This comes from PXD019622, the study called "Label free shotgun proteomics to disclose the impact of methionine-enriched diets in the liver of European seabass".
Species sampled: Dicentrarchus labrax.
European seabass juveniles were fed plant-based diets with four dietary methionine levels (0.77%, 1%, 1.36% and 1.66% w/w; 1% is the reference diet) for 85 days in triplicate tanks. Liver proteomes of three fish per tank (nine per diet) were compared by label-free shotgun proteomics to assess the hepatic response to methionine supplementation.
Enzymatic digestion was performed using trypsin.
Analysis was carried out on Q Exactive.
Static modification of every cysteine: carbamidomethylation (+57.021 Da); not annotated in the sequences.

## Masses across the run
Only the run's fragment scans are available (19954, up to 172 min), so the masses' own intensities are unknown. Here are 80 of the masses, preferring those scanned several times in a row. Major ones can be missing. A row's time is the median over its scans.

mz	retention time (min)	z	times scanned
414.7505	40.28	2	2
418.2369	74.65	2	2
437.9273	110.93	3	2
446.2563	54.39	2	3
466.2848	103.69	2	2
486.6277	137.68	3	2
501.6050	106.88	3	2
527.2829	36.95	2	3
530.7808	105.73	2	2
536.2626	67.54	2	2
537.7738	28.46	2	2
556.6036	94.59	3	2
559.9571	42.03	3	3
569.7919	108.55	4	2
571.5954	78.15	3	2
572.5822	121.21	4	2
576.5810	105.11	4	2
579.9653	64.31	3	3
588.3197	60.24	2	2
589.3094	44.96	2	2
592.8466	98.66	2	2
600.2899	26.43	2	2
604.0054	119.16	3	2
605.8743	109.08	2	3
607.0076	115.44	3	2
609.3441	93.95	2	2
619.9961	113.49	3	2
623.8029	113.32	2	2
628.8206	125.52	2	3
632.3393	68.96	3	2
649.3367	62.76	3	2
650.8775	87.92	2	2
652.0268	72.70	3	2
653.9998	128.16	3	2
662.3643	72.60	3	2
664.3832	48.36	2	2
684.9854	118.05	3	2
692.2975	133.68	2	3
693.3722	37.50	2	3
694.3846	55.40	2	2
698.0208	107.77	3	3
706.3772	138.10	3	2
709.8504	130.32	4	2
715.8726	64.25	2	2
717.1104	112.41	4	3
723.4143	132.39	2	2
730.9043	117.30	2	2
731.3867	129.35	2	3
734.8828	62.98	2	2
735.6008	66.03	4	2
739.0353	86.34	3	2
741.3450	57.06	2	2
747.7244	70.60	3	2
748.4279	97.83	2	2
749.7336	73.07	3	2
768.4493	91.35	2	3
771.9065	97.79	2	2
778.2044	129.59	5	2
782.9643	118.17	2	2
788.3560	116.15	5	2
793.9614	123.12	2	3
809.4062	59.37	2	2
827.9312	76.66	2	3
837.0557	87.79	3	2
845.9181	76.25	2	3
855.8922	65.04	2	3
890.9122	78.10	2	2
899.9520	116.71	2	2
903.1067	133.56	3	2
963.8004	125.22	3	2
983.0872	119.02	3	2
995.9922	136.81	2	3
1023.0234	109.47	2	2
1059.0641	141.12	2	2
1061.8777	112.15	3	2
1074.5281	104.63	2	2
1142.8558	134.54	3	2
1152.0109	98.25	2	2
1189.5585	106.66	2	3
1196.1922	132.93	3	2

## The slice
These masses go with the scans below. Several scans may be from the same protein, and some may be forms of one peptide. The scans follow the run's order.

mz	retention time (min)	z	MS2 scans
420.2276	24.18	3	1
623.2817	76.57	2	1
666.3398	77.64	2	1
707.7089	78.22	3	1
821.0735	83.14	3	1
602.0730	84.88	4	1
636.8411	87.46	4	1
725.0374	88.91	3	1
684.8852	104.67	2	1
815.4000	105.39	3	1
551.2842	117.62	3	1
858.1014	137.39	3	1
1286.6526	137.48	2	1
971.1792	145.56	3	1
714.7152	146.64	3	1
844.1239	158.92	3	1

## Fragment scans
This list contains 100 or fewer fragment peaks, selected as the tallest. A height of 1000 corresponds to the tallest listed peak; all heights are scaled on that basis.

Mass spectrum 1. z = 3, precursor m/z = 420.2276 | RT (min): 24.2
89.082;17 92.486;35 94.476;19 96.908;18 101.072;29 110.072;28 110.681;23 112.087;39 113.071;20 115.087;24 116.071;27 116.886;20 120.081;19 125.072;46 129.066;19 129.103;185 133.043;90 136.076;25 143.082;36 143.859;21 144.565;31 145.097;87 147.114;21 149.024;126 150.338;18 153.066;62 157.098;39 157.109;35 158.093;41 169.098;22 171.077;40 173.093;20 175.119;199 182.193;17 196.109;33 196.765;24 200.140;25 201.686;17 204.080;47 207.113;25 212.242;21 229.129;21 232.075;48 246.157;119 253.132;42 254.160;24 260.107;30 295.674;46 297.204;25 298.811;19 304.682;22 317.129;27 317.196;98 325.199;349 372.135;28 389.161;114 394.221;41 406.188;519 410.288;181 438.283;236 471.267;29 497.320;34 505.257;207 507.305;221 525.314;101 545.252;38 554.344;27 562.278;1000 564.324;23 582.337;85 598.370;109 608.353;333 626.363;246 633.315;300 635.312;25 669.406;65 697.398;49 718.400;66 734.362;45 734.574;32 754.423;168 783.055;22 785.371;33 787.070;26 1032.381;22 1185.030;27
Fragment assignments:
562.278 y5
406.188 y3
325.199 b3
608.353 b6-18
633.315 y6
626.363 b6
438.283 b4
507.305 b5-18
505.257 y4
175.119 y1
129.103 int. GV-28
410.288 a4
754.423 b8
246.157 y2
389.161 y3-17
598.370 a6
525.314 b5
133.043 Imm-C(cam)
145.097 int. TA-28
669.406 a7
697.398 b7
232.075 int. CA
204.080 int. CA-28
734.362 y7
253.132 y4^2
158.093 y1-17
157.098 int. GV
112.087 Imm-R-17
545.252 y5-17
157.109 y1-18
497.320 a5
260.107 int. VC
101.072 int. AG-28
317.129 int. GVC
297.204 a3
254.160 b2
169.098 int. PA
304.682 b6-18^2
229.129 y2-17
173.093 int. TA
129.066 int. AG
Best hit: RPAISTAGVCAR
Est. probability: 99%

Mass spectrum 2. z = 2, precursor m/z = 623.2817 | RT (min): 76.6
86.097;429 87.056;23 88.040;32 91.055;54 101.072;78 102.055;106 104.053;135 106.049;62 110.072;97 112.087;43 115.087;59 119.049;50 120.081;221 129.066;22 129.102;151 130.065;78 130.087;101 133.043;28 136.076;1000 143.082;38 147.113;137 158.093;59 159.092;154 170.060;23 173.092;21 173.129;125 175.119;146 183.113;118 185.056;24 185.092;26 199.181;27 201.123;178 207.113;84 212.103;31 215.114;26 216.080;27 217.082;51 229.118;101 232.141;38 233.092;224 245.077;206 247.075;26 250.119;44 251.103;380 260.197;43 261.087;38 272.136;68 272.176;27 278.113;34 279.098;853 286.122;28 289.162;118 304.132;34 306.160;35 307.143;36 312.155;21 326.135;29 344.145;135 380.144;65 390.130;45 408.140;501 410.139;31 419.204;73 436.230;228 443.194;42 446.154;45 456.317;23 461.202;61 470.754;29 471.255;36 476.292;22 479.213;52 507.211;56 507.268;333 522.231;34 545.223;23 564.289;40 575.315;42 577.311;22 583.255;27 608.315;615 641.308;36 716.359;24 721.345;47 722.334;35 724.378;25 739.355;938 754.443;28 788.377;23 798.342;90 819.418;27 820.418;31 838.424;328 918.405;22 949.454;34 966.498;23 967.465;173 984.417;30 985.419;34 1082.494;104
Fragment assignments:
136.076 Imm-Y
739.355 y7
279.098 b2
608.315 y6
408.140 b3
251.103 a2
507.268 y5
838.424 y8
436.230 y4
120.081 Imm-F
245.077 int. DE
201.123 int. EV-28
967.465 y9
175.119 y1
344.145 int. DEV
104.053 Imm-M
289.162 y3
102.055 Imm-E
1082.494 y10
229.118 int. EV
419.204 y4-17
272.136 y3-17
380.144 a3
158.093 y1-17
507.211 b4
479.213 a4
217.082 int. DE-28
721.345 y7-18
390.130 b3-18
112.087 Imm-R-17
261.087 b2-18
232.141 y2
722.334 y7-17
304.132 int. MTA
949.454 y9-18
88.040 Imm-D
820.418 y8-18
326.135 int. DEV-18
286.122 int. MTA-18
215.114 y2-17
173.092 int. TA
Best hit: YDEVMTAFGGR
Est. probability: 99%

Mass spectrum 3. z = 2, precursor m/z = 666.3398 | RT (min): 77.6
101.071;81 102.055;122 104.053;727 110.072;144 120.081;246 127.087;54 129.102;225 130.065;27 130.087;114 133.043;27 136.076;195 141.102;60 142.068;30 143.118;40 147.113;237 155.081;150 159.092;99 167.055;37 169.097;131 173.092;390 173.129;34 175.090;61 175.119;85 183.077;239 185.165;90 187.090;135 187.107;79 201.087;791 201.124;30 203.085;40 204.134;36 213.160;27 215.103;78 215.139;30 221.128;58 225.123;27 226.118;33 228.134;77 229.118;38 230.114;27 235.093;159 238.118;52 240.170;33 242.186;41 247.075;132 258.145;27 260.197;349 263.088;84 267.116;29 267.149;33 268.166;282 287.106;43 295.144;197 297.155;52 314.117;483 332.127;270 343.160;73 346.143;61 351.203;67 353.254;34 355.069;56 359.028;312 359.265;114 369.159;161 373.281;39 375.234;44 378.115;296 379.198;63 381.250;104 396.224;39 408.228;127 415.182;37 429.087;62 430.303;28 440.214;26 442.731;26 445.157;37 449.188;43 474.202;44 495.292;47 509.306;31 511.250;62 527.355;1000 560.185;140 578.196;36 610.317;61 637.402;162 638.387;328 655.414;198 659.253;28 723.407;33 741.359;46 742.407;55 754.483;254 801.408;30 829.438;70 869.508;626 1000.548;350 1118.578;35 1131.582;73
Fragment assignments:
527.355 y5
201.087 b2
104.053 Imm-M
869.508 y8
314.117 b3-18
173.092 a2
1000.548 y9
260.197 y2
638.387 y6-17
378.115 int. MMD
268.166 int. PAV
332.127 b3
754.483 y7
183.077 b2-18
147.113 y1
129.102 y1-18
655.414 y6
235.093 int. MM-28
560.185 b5-18
247.075 int. MD
169.097 int. PA
102.055 a1
130.087 y1-17
359.265 y3
381.250 int. PAVL
185.165 int. VL-28
263.088 int. MM
101.071 Imm-Q
187.107 int. DV-28
215.103 int. DV
228.134 int. VQ
1131.582 y10
343.160 int. DVQ
346.143 int. MDV
175.090 int. AM-28
141.102 int. PA-28
297.155 int. QPA
474.202 int. MDVQ
242.186 y2-18
203.085 int. AM
396.224 int. VQPA
445.157 b4-18
578.196 b5
226.118 int. QP
659.253 b6-18
430.303 y4
213.160 int. VL
440.214 int. DVQP
Best hit: EAMMDVQPAVLK
Est. probability: 99%

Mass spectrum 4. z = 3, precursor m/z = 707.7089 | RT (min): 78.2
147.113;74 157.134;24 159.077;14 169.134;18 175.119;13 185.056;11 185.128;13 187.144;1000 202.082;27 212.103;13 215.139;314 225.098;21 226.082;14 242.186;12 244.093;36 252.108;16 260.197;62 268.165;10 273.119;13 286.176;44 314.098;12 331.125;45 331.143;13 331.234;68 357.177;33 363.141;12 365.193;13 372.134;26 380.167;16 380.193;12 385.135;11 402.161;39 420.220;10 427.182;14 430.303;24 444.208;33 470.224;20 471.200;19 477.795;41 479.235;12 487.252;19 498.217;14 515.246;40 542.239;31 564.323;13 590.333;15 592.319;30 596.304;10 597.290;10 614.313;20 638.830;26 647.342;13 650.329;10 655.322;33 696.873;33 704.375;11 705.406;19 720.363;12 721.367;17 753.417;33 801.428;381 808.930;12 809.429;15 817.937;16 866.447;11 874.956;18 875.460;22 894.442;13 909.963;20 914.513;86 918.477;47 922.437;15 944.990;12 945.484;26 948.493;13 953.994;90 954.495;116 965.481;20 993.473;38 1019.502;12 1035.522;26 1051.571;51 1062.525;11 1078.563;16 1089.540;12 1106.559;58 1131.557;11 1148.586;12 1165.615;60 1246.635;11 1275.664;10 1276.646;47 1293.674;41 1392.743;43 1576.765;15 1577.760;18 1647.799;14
Fragment assignments: none made
Best hit: no reliable match

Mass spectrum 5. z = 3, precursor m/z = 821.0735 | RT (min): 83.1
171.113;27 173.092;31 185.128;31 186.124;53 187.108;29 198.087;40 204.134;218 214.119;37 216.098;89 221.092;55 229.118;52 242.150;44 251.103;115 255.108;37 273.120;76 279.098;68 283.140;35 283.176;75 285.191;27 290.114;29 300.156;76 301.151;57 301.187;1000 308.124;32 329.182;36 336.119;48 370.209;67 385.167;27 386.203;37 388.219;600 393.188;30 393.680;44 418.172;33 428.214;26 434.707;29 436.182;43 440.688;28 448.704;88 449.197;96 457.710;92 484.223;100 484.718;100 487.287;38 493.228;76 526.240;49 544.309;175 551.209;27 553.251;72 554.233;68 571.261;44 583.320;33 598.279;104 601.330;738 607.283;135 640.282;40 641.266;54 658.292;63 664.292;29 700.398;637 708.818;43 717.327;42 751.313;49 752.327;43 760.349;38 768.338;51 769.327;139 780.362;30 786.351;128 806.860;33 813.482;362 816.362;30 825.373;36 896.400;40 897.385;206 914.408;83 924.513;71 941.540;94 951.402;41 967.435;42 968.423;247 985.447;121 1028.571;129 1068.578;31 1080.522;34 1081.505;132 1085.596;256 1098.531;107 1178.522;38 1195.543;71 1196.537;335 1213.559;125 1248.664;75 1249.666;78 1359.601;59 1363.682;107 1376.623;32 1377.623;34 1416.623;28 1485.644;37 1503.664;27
Fragment assignments:
301.187 y3
601.330 y7
700.398 y8
388.219 y4
813.482 y9
1196.537 b11-17
1085.596 y12
968.423 b9-17
204.134 y2
897.385 b8-17
544.309 y6
769.327 b7-17
607.283 b11^2
1081.505 b10-17
1028.571 y11
786.351 b7
1213.559 b11
985.447 b9
251.103 int. DY-28
1363.682 y14
1098.531 b10
598.279 b11-18^2
484.223 b9-18^2
484.718 b9-17^2
449.197 b8-17^2
941.540 y10
457.710 b8^2
216.098 int. SQ
448.704 b8-18^2
914.408 b8
1249.666 y13 13C
273.120 int. GSQ
300.156 int. ALD
493.228 b9^2
283.176 y3-18
1248.664 y13
553.251 b5-18
924.513 y10-17
1195.543 b11-18
279.098 int. DY
554.233 b5-17
370.209 y4-18
658.292 b6
1359.601 b12-17
301.151 int. GGVS
221.092 int. YG
641.266 b6-17
186.124 y2-18
229.118 int. LD
768.338 b7-18
336.119 int. DYG
393.680 b7^2
242.150 int. QL
571.261 b5
436.182 int. YGSQ
752.327 b14-17^2
708.818 b13-17^2
967.435 b9-18
717.327 b13^2
640.282 b6-18
896.400 b8-18
198.087 int. SQ-18
487.287 y5
386.203 int. GSQL
255.108 int. GSQ-18
214.119 int. VGG
329.182 int. SQL
1080.522 b10-18
1377.623 b12 13C
583.320 y7-18
308.124 int. YGS
1376.623 b12
185.128 int. AL
816.362 b15-17^2
187.108 y2-17
290.114 int. YGS-18
1416.623 b13-17
385.167 b7-17^2
428.214 int. QALD
Best hit: QGTFHSQQALDYGSQLVGGVSPGK
Est. probability: 99%

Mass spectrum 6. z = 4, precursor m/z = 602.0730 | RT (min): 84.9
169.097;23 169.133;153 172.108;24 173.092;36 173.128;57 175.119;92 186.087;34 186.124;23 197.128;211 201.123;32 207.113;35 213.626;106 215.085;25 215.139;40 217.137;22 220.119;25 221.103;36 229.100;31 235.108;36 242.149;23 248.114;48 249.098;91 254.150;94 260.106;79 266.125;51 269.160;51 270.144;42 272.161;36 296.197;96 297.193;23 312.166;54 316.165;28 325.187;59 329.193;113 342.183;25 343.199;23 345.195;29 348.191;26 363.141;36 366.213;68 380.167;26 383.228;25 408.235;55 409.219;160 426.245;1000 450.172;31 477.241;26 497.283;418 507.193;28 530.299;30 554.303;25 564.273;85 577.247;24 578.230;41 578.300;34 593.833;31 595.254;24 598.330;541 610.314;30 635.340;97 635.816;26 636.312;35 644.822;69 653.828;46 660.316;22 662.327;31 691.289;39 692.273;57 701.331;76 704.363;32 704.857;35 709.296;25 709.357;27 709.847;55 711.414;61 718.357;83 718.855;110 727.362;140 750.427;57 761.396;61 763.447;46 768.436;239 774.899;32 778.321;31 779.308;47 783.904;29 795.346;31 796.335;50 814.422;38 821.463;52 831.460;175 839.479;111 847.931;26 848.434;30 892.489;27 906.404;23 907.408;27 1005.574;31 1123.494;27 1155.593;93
Fragment assignments:
426.245 y4
598.330 y6
497.283 y5
768.436 y8
197.128 int. PV
409.219 y4-17
169.133 int. PV-28
727.362 b14^2
329.193 y3
839.479 y9
718.855 b14-17^2
213.626 y4^2
296.197 int. PVV
254.150 int. GLT-18
175.119 y1
249.098 b2-17
718.357 b14-18^2
644.822 b13-18^2
711.414 y7
692.273 b7-17
750.427 y8-18
408.235 y4-18
312.166 y3-17
821.463 y9-18
266.125 b2
796.335 b8
248.114 b2-18
779.308 b8-17
653.828 b13^2
270.144 int. TAP
578.230 b6-17
215.139 int. LT
691.289 b7-18
272.161 int. GLT
173.092 int. TA
235.108 int. SF
363.141 b3-17
207.113 int. SF-28
186.087 int. AN
774.899 b15-18^2
778.321 b8-18
593.833 y12^2
450.172 b4-17
530.299 int. PVVSF
610.314 b12^2
848.434 b17^2 13C
783.904 b15^2
507.193 b5-17
907.408 b9-17
380.167 b3
847.931 b17^2
348.191 int. SFI
383.228 int. PVVS
709.296 b7
595.254 b6
577.247 b6-18
169.097 int. AP
242.149 int. IAG
343.199 int. AGLT
Best hit: QHNSGANSKPVVSFIAGLTAPPGR
Est. probability: 99%

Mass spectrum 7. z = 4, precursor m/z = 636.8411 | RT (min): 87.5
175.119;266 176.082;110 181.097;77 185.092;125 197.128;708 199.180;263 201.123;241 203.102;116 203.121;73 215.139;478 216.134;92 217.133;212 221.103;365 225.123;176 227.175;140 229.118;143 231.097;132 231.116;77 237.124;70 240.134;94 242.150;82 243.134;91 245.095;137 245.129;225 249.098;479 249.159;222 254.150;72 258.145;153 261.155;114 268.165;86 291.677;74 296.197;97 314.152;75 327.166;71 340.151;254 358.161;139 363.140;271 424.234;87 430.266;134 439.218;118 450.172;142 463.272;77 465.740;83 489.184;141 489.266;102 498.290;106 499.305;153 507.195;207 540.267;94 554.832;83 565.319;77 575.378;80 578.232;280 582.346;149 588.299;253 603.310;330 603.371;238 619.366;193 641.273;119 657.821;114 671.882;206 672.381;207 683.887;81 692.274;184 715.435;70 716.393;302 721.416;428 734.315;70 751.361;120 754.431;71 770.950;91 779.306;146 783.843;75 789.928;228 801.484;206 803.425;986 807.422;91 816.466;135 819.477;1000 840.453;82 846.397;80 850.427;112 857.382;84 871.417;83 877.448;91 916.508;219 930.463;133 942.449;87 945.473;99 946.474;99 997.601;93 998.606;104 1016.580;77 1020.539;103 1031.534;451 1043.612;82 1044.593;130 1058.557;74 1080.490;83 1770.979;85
Fragment assignments:
819.477 y16^2
249.098 b2
721.416 y14^2
221.103 a2
578.232 b6
363.140 b3
175.119 y1
507.195 b5
672.381 y13^2 13C
671.882 y13^2
619.366 y12-18^2
692.274 b7
582.346 y5
779.306 b8
450.172 b4
489.184 b5-18
245.095 b5-18^2
498.290 y10^2
296.197 int. PVV
770.950 y15^2
554.832 y11^2
242.150 int. IAG
565.319 y5-17
291.677 y5^2
754.431 y7
Best hit: (-17.03)-QHNSGANSKPVVSFIAGLTAPPGRR
Est. probability: 99%

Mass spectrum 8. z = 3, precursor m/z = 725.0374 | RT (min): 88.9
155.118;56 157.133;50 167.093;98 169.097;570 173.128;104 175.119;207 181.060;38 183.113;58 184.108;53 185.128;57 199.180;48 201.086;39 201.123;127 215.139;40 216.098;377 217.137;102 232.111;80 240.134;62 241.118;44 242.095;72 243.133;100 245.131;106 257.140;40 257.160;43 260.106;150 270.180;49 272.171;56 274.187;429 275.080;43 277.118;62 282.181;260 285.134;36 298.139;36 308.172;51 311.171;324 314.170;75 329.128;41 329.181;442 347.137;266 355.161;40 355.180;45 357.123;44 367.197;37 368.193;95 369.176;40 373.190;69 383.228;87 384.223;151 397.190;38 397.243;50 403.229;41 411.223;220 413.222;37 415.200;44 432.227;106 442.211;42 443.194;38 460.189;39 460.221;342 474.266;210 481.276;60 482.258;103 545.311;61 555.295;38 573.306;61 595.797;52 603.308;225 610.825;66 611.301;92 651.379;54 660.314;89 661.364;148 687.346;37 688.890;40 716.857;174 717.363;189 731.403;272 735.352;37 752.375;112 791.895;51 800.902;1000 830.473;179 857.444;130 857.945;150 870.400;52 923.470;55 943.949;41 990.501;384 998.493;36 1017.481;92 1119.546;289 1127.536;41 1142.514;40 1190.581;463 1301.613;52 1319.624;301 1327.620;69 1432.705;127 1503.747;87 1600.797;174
Fragment assignments:
800.902 y14^2
169.097 int. PA
1190.581 y10
329.181 b3
274.187 y2
990.501 y8
216.098 int. SQ
460.221 b4
311.171 b3-18
1319.624 y11
1119.546 y9
731.403 y6
347.137 int. SQM
282.181 int. IPA
603.308 y5
411.223 int. PALE
474.266 y4
175.119 y1
717.363 y12^2 13C
830.473 y7
1600.797 y14
716.857 y12^2
260.106 int. QM
857.945 y15^2 13C
857.444 y15^2
201.123 b2
1432.705 y12
752.375 y13^2
245.131 int. MI
432.227 a4
173.128 a2
482.258 int. PALEA
217.137 int. MI-28
243.133 int. LE
611.301 int. PALEAE
660.314 y11^2
1503.747 y13
232.111 int. QM-28
314.170 int. ALE
373.190 int. QMI
545.311 a5
573.306 b5
183.113 b2-18
185.128 int. AL
1301.613 y11-18
595.797 y10^2
791.895 y14-18^2
157.133 int. AL-28
257.160 y2-17
442.211 b4-18
403.229 y3
329.128 int. SQM-18
215.139 int. LE-28
460.189 int. AECV
201.086 int. EA
555.295 b5-18
443.194 b4-17
413.222 int. MIPA
687.346 y18^3
Best hit: LSQMIPALEAECVKEAEVR
Est. probability: 99%

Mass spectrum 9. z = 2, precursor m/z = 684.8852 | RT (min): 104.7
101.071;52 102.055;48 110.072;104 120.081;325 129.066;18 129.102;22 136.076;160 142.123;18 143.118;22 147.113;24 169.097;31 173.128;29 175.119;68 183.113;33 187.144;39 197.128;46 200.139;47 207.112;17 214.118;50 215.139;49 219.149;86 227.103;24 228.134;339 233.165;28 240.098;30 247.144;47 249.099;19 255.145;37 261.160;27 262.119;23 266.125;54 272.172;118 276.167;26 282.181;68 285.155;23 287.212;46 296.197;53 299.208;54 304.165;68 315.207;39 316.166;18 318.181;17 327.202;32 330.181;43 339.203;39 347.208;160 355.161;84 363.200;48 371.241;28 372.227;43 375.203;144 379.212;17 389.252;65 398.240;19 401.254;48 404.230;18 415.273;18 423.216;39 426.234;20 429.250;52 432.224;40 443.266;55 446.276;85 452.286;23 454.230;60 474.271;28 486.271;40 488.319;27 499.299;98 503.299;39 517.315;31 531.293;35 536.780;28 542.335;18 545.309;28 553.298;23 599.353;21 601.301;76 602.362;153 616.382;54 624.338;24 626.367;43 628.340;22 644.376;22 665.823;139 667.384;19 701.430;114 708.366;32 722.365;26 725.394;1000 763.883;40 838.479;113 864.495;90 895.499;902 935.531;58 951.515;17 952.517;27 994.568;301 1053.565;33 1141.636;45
Fragment assignments:
725.394 y6
895.499 y8
228.134 b3
120.081 Imm-F
994.568 y9
347.208 a4
375.203 b4
272.172 y2
838.479 y7
499.299 y4
219.149 int. FV-28
446.276 a5
355.161 int. PEQ
304.165 int. FVG
175.119 y1
454.230 int. PEQV
616.382 a7
101.071 Imm-Q
102.055 Imm-E
363.200 y6^2
200.139 a3
247.144 int. FV
197.128 int. VP
1141.636 y10
626.367 b7-18
503.299 a6
255.145 y2-17
531.293 b6
708.366 y6-17
371.241 y3
233.165 int. LF-28
474.271 b5
261.160 int. LF
227.103 int. PE
644.376 b7
628.340 y5
318.181 int. GLF
Best hit: GGLFVGLPEQVPR
Est. probability: 99%

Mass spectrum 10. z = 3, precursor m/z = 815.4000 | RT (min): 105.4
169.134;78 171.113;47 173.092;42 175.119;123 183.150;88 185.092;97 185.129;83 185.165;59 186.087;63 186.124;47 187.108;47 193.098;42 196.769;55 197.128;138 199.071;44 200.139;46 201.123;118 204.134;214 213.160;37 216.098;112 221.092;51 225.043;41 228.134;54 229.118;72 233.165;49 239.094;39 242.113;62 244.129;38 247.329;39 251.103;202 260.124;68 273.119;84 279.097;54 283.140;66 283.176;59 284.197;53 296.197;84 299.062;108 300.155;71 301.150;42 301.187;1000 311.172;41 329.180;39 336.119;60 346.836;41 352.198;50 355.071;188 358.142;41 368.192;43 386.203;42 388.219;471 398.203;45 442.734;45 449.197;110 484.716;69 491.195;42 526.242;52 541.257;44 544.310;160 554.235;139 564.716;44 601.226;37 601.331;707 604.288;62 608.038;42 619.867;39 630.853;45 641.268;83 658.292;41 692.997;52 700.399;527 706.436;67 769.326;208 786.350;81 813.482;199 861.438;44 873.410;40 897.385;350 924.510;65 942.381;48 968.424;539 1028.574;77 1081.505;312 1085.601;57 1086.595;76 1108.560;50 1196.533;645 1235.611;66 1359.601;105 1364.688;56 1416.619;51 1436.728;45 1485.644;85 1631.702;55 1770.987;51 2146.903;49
Relative to scan 5, the neutral mass is about 17.02 Da lighter. Recurring here: scan 5's y3, y4, y6, y7, y8, y9, y11 and y12. Moved by the same mass, divided by the ion's charge: scan 5's b5 to 554.235, b6 to 641.268, b7 to 769.326, b8 to 897.385, b8^2 to 449.197.
Fragment assignments:
301.187 y3
601.331 y7
1196.533 b11
968.424 b9
700.399 y8
388.219 y4
897.385 b8
1081.505 b10
204.134 y2
769.326 b7
251.103 int. DY-28
813.482 y9
544.310 y6
554.235 b5
201.123 int. LD-28
216.098 int. SQ
449.197 b8^2
1359.601 b12
185.092 int. SP
1485.644 b14-18
273.119 int. GSQ
641.268 b6
185.129 int. AL
1028.574 y11
1086.595 y12 13C
229.118 int. LD
300.155 int. ALD
484.716 b9^2
924.510 y10-17
242.113 a3
336.119 int. DYG
185.165 int. LV-28
283.176 y3-18
1085.601 y12
1631.702 b15
279.097 int. DY
526.242 a5
221.092 int. YG
1416.619 b13
186.124 y2-18
187.108 y2-17
541.257 b10^2
193.098 int. YG-28
301.150 int. GGVS
386.203 int. GSQL
311.172 int. SQL-18
329.180 int. SQL
244.129 int. GVS
213.160 int. LV
Best hit: (-17.03)-QGTFHSQQALDYGSQLVGGVSPGK
Est. probability: 99%

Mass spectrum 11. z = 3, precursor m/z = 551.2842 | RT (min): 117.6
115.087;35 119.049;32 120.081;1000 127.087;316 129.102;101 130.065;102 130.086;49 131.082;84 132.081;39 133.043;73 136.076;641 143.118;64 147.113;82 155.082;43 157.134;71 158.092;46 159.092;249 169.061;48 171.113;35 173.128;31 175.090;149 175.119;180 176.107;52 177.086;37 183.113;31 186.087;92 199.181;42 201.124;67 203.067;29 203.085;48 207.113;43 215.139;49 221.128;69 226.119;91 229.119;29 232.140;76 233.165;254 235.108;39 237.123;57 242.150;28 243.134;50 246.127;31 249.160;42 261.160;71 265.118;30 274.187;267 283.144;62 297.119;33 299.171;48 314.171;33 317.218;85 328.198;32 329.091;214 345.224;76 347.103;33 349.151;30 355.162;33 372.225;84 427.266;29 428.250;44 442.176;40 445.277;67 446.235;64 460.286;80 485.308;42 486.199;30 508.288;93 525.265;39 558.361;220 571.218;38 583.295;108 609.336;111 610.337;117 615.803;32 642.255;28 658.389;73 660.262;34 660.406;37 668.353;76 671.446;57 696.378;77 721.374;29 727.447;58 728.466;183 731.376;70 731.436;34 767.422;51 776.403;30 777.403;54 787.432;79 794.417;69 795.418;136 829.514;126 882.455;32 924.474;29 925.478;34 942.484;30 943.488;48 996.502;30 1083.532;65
Fragment assignments:
136.076 Imm-Y
558.361 y5
329.091 b3-18
728.466 y7
829.514 y8
129.102 y1-18
317.218 y3
147.113 y1
133.043 Imm-C(cam)
445.277 y4
671.446 y6
130.086 y1-17
299.171 int. IQG
169.061 b2-18
428.250 y4-17
442.176 b4-18
571.218 b5-18
660.262 b6
347.103 b3
314.171 int. LEA
427.266 y4-18
642.255 b6-18
Best hit: EGCLEAYTGIIQGLK
Est. probability: 99%
Probable second peptide in the scan: FLYFSNWLHGDVR/3 at m/z 551.94, with y1 175.119, b2 261.160, y2 274.187, y4 446.235, y5 583.295, y6 696.378, y7 882.455, y8 996.502, y9 1083.532

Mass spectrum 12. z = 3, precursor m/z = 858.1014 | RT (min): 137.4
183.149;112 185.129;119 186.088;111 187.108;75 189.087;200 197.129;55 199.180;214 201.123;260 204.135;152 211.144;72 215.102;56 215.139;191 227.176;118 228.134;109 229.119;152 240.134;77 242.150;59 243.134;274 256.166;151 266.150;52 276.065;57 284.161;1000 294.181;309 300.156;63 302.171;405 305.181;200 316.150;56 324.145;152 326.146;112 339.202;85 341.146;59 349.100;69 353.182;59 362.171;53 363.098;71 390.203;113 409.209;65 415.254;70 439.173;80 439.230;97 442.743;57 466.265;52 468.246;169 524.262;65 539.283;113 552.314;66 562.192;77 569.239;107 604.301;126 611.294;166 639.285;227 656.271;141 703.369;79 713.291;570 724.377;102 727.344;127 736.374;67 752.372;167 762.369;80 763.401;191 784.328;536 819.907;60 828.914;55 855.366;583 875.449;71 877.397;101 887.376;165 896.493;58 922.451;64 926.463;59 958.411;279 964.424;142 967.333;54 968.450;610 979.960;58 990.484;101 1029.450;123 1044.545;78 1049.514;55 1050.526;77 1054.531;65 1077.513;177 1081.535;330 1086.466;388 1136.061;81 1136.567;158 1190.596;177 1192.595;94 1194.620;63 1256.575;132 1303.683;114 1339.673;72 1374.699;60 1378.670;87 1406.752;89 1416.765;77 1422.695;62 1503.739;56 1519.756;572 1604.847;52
Fragment assignments:
284.161 b3-18
968.450 y9
855.366 y8
1519.756 y14
713.291 y6
784.328 y7
302.171 b3
1081.535 y10
294.181 y2
201.123 int. LS
199.180 int. IL-28
189.087 b2
215.139 int. TI
1136.567 y20^2 13C
324.145 int. WH
229.119 int. LD
256.166 int. LAA
656.271 y5
185.129 int. LA
227.176 int. IL
326.146 int. PNN
228.134 int. NI
569.239 y4
439.230 int. PNNI
1378.670 b12
1136.061 y20^2
439.173 int. DWH
363.098 int. SCD
415.254 b4
552.314 int. PNNIL
409.209 y3
1194.620 y11
1422.695 y13
819.907 y15-18^2
276.065 int. CD
316.150 int. SLD
828.914 y15^2
197.129 int. TI-18
1604.847 b14
Best hit: STILSLDWHPNNILLAAGSCDFK
Est. probability: 99%
Probable second peptide in the scan: LEFVDVATGSLGQGLGAACGMAYTGK/3 at m/z 858.41, with y2 204.135, b2 243.134, y3 305.181, b3 390.203, y4 468.246, y5 539.283, b5 604.301, b6 703.369, y7 727.344, b8 875.449, y8 887.376, y9 958.411, y10 1029.450, y11 1086.466, y13 1256.575

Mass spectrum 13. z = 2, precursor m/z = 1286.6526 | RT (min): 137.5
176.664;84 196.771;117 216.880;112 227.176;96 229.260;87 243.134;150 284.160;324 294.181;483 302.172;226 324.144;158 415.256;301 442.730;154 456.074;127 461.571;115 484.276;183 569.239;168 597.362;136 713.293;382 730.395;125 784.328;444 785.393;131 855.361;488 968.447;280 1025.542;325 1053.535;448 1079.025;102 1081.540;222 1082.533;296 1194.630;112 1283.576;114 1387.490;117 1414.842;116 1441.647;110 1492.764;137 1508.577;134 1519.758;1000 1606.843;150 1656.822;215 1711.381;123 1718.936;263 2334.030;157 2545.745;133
Same neutral mass as scan 12, at another charge and at about the same time. Shared peaks include that scan's y4, y6, y7, y8, y9, y10, y11 and y14.
Fragment assignments:
1519.758 y14
855.361 y8
294.181 y2
1053.535 b9
784.328 y7
713.293 y6
1025.542 a9
284.160 b3-18
415.256 b4
1082.533 b20^2
968.447 y9
302.172 b3
1081.540 y10
1656.822 y15
484.276 b5-18
569.239 y4
324.144 int. WH
597.362 b6-18
730.395 b7
1194.630 y11
227.176 int. IL
Best hit: STILSLDWHPNNILLAAGSCDFK
Est. probability: 99%

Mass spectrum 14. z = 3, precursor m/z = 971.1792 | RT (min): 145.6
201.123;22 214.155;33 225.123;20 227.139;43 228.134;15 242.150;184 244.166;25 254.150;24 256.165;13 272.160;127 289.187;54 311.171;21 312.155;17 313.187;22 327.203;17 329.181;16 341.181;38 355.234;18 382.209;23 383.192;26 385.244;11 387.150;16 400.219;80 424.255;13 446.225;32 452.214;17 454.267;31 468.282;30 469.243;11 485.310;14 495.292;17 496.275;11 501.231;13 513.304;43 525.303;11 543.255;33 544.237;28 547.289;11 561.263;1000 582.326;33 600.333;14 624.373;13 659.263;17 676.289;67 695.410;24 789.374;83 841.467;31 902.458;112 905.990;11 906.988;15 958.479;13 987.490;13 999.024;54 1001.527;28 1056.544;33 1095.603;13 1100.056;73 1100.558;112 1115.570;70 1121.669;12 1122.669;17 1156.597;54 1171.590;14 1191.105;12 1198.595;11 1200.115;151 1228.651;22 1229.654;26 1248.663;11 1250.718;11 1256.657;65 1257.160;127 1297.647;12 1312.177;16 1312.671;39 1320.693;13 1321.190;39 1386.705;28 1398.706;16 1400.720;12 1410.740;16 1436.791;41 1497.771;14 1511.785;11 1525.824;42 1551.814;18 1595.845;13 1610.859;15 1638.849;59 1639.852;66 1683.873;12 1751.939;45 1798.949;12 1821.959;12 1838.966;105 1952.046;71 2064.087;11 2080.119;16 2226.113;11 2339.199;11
Fragment assignments:
561.263 y5
242.150 int. LQ
1200.115 y21^2
1257.160 y22^2 13C
272.160 b3
1100.558 y19^2 13C
902.458 y8
789.374 y7
400.219 b4
1100.056 y19^2
1115.570 y10
676.289 y6
1256.657 y22^2
999.024 y17^2
1156.597 y20^2
513.304 b5
1525.824 y14
1321.190 y23^2 13C
1312.671 y23-17^2 13C
543.255 y5-18
214.155 int. LQ-28
582.326 b6-18
1056.544 y18^2
841.467 y15^2
544.237 y5-17
1001.527 y9
1386.705 b12
383.192 b4-17
1229.654 y11 13C
244.166 a3
695.410 b7-18
254.150 b3-18
382.209 b4-18
1228.651 y11
313.187 int. ALQ
201.123 int. LS
311.171 int. QLS-18
355.234 int. LQL
327.203 int. LNV
495.292 b5-18
659.263 y6-17
1312.177 y23-17^2
329.181 int. QLS
387.150 int. DPSS
228.134 int. LN
600.333 b6
485.310 a5
1320.693 y23^2
624.373 int. PSLLNV
1191.105 y21-18^2
1683.873 b15
496.275 b5-17
525.303 int. PSLLN
905.990 y16^2
Best hit: SALQLSLSDWERPSLLNVLIDPSSDR
Est. probability: 99%

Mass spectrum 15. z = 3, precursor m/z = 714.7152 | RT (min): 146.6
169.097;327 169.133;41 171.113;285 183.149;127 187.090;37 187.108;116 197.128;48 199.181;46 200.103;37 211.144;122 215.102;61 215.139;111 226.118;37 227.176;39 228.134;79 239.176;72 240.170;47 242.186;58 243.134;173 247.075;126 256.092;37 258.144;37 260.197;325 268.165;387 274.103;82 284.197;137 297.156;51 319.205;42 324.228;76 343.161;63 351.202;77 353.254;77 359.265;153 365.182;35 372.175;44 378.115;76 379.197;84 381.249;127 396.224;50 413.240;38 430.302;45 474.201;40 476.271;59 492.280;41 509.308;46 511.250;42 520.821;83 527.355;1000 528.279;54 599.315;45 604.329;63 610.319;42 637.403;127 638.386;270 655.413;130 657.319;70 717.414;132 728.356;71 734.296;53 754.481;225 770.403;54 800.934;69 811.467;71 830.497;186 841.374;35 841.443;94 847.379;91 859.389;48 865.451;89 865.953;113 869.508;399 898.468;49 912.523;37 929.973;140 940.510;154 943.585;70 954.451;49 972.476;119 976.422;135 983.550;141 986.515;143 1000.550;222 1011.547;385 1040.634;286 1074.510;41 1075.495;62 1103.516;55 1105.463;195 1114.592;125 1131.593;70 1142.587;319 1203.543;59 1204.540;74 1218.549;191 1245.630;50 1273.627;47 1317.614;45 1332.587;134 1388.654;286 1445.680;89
Against scan 3, the neutral mass is about 810.46 Da heavier. Shared peaks include that scan's y3, y4, y5, y6, y7, y8, y9 and y10. Shifted by that mass: scan 3's b2 to 1011.547 (b9 here), b3 to 1142.587 (b10 here), b5 to 1388.654 (b12 here).
Fragment assignments:
527.355 y5
869.508 y8
268.165 int. PAV
1011.547 b9
169.097 int. PA
260.197 y2
1142.587 b10
1388.654 b12
171.113 b2
638.386 y6-17
754.481 y7
1000.550 y9
243.134 int. LE
940.510 b8
359.265 y3
986.515 y17^2
983.550 a9
929.973 y16^2
284.197 b3
655.413 y6
381.249 int. PAVL
247.075 int. MD
1114.592 a10
187.108 int. DV-28
865.953 y15^2 13C
215.139 int. LE-28
865.451 y15^2
228.134 int. VQ
378.115 int. MMD
811.467 b7
1131.593 y10
800.934 y14^2
343.161 int. DVQ
215.102 int. DV
242.186 y2-18
528.279 int. EELR
297.156 int. QPA
1245.630 a11
396.224 int. VQPA
1273.627 b11
199.181 int. LL-28
430.302 y4
372.175 int. LEE
474.201 int. MDVQ
227.176 int. LL
413.240 b4
226.118 int. QP
Best hit: GLLEELREAMMDVQPAVLK
Est. probability: 99%

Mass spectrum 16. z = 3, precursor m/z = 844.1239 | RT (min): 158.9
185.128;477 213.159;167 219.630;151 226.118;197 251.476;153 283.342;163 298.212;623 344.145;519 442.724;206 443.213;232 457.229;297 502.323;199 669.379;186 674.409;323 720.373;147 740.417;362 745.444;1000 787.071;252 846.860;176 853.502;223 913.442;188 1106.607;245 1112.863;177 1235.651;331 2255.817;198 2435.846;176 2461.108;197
Fragment assignments:
745.444 y7
298.212 b3
344.145 int. DDI
185.128 b2
740.417 b7
1235.651 y11
674.409 y6
457.229 int. DDII
1106.607 y10
443.213 int. IVDD
853.502 b8
502.323 y4
213.159 int. IV
Best hit: IAIIVDDIIDDVEDFVATAEILK
Est. probability: 90%

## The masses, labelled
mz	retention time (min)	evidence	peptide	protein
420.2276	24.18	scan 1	RPAISTAGVCAR	ephx2
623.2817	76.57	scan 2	YDEVMTAFGGR	hacl1
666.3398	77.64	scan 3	EAMMDVQPAVLK	ephx2
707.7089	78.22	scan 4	unlabelled	-
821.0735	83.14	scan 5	QGTFHSQQALDYGSQLVGGVSPGK	SUCLG1
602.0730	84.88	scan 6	QHNSGANSKPVVSFIAGLTAPPGR	SUCLG1
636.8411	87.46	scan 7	(-17.03)-QHNSGANSKPVVSFIAGLTAPPGRR	SUCLG1
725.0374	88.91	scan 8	LSQMIPALEAECVKEAEVR	ephx2
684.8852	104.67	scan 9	GGLFVGLPEQVPR	ephx2
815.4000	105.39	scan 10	(-17.03)-QGTFHSQQALDYGSQLVGGVSPGK	SUCLG1
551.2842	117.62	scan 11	EGCLEAYTGIIQGLK	Importin N-terminal domain-containing protein (A0A8C4GGJ0)
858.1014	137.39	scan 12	STILSLDWHPNNILLAAGSCDFK	Actin-related protein 2/3 complex subunit (A0A8C4H854)
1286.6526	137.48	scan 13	STILSLDWHPNNILLAAGSCDFK	Actin-related protein 2/3 complex subunit (A0A8C4H854)
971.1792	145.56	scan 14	SALQLSLSDWERPSLLNVLIDPSSDR	hacl1
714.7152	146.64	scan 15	GLLEELREAMMDVQPAVLK	ephx2
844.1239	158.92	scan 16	IAIIVDDIIDDVEDFVATAEILK	Ribose-phosphate pyrophosphokinase N-terminal domain-containing protein (A0A8C4DF07)

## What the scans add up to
- Scans 1, 3, 8, 9 and 15: 5 peptides of AB hydrolase-1 domain-containing protein (ephx2, A0A8C4DTQ7). These scans cover residues 59-77, 89-107 and 417-441 of its 561 residues.
- Scans 2 and 14: 2 peptides of 2-hydroxyacyl-CoA lyase 1 (hacl1, A0A8C4H9B8). These scans cover residues 508-518 and 530-555 of its 568 residues.
- Scans 5, 6, 7 and 10: 3 peptides of Succinate--CoA ligase [ADP/GDP-forming] subunit alpha, mitochondrial (SUCLG1, A0A8C4J0E8). These scans cover residues 45-68 and 250-274 of its 324 residues.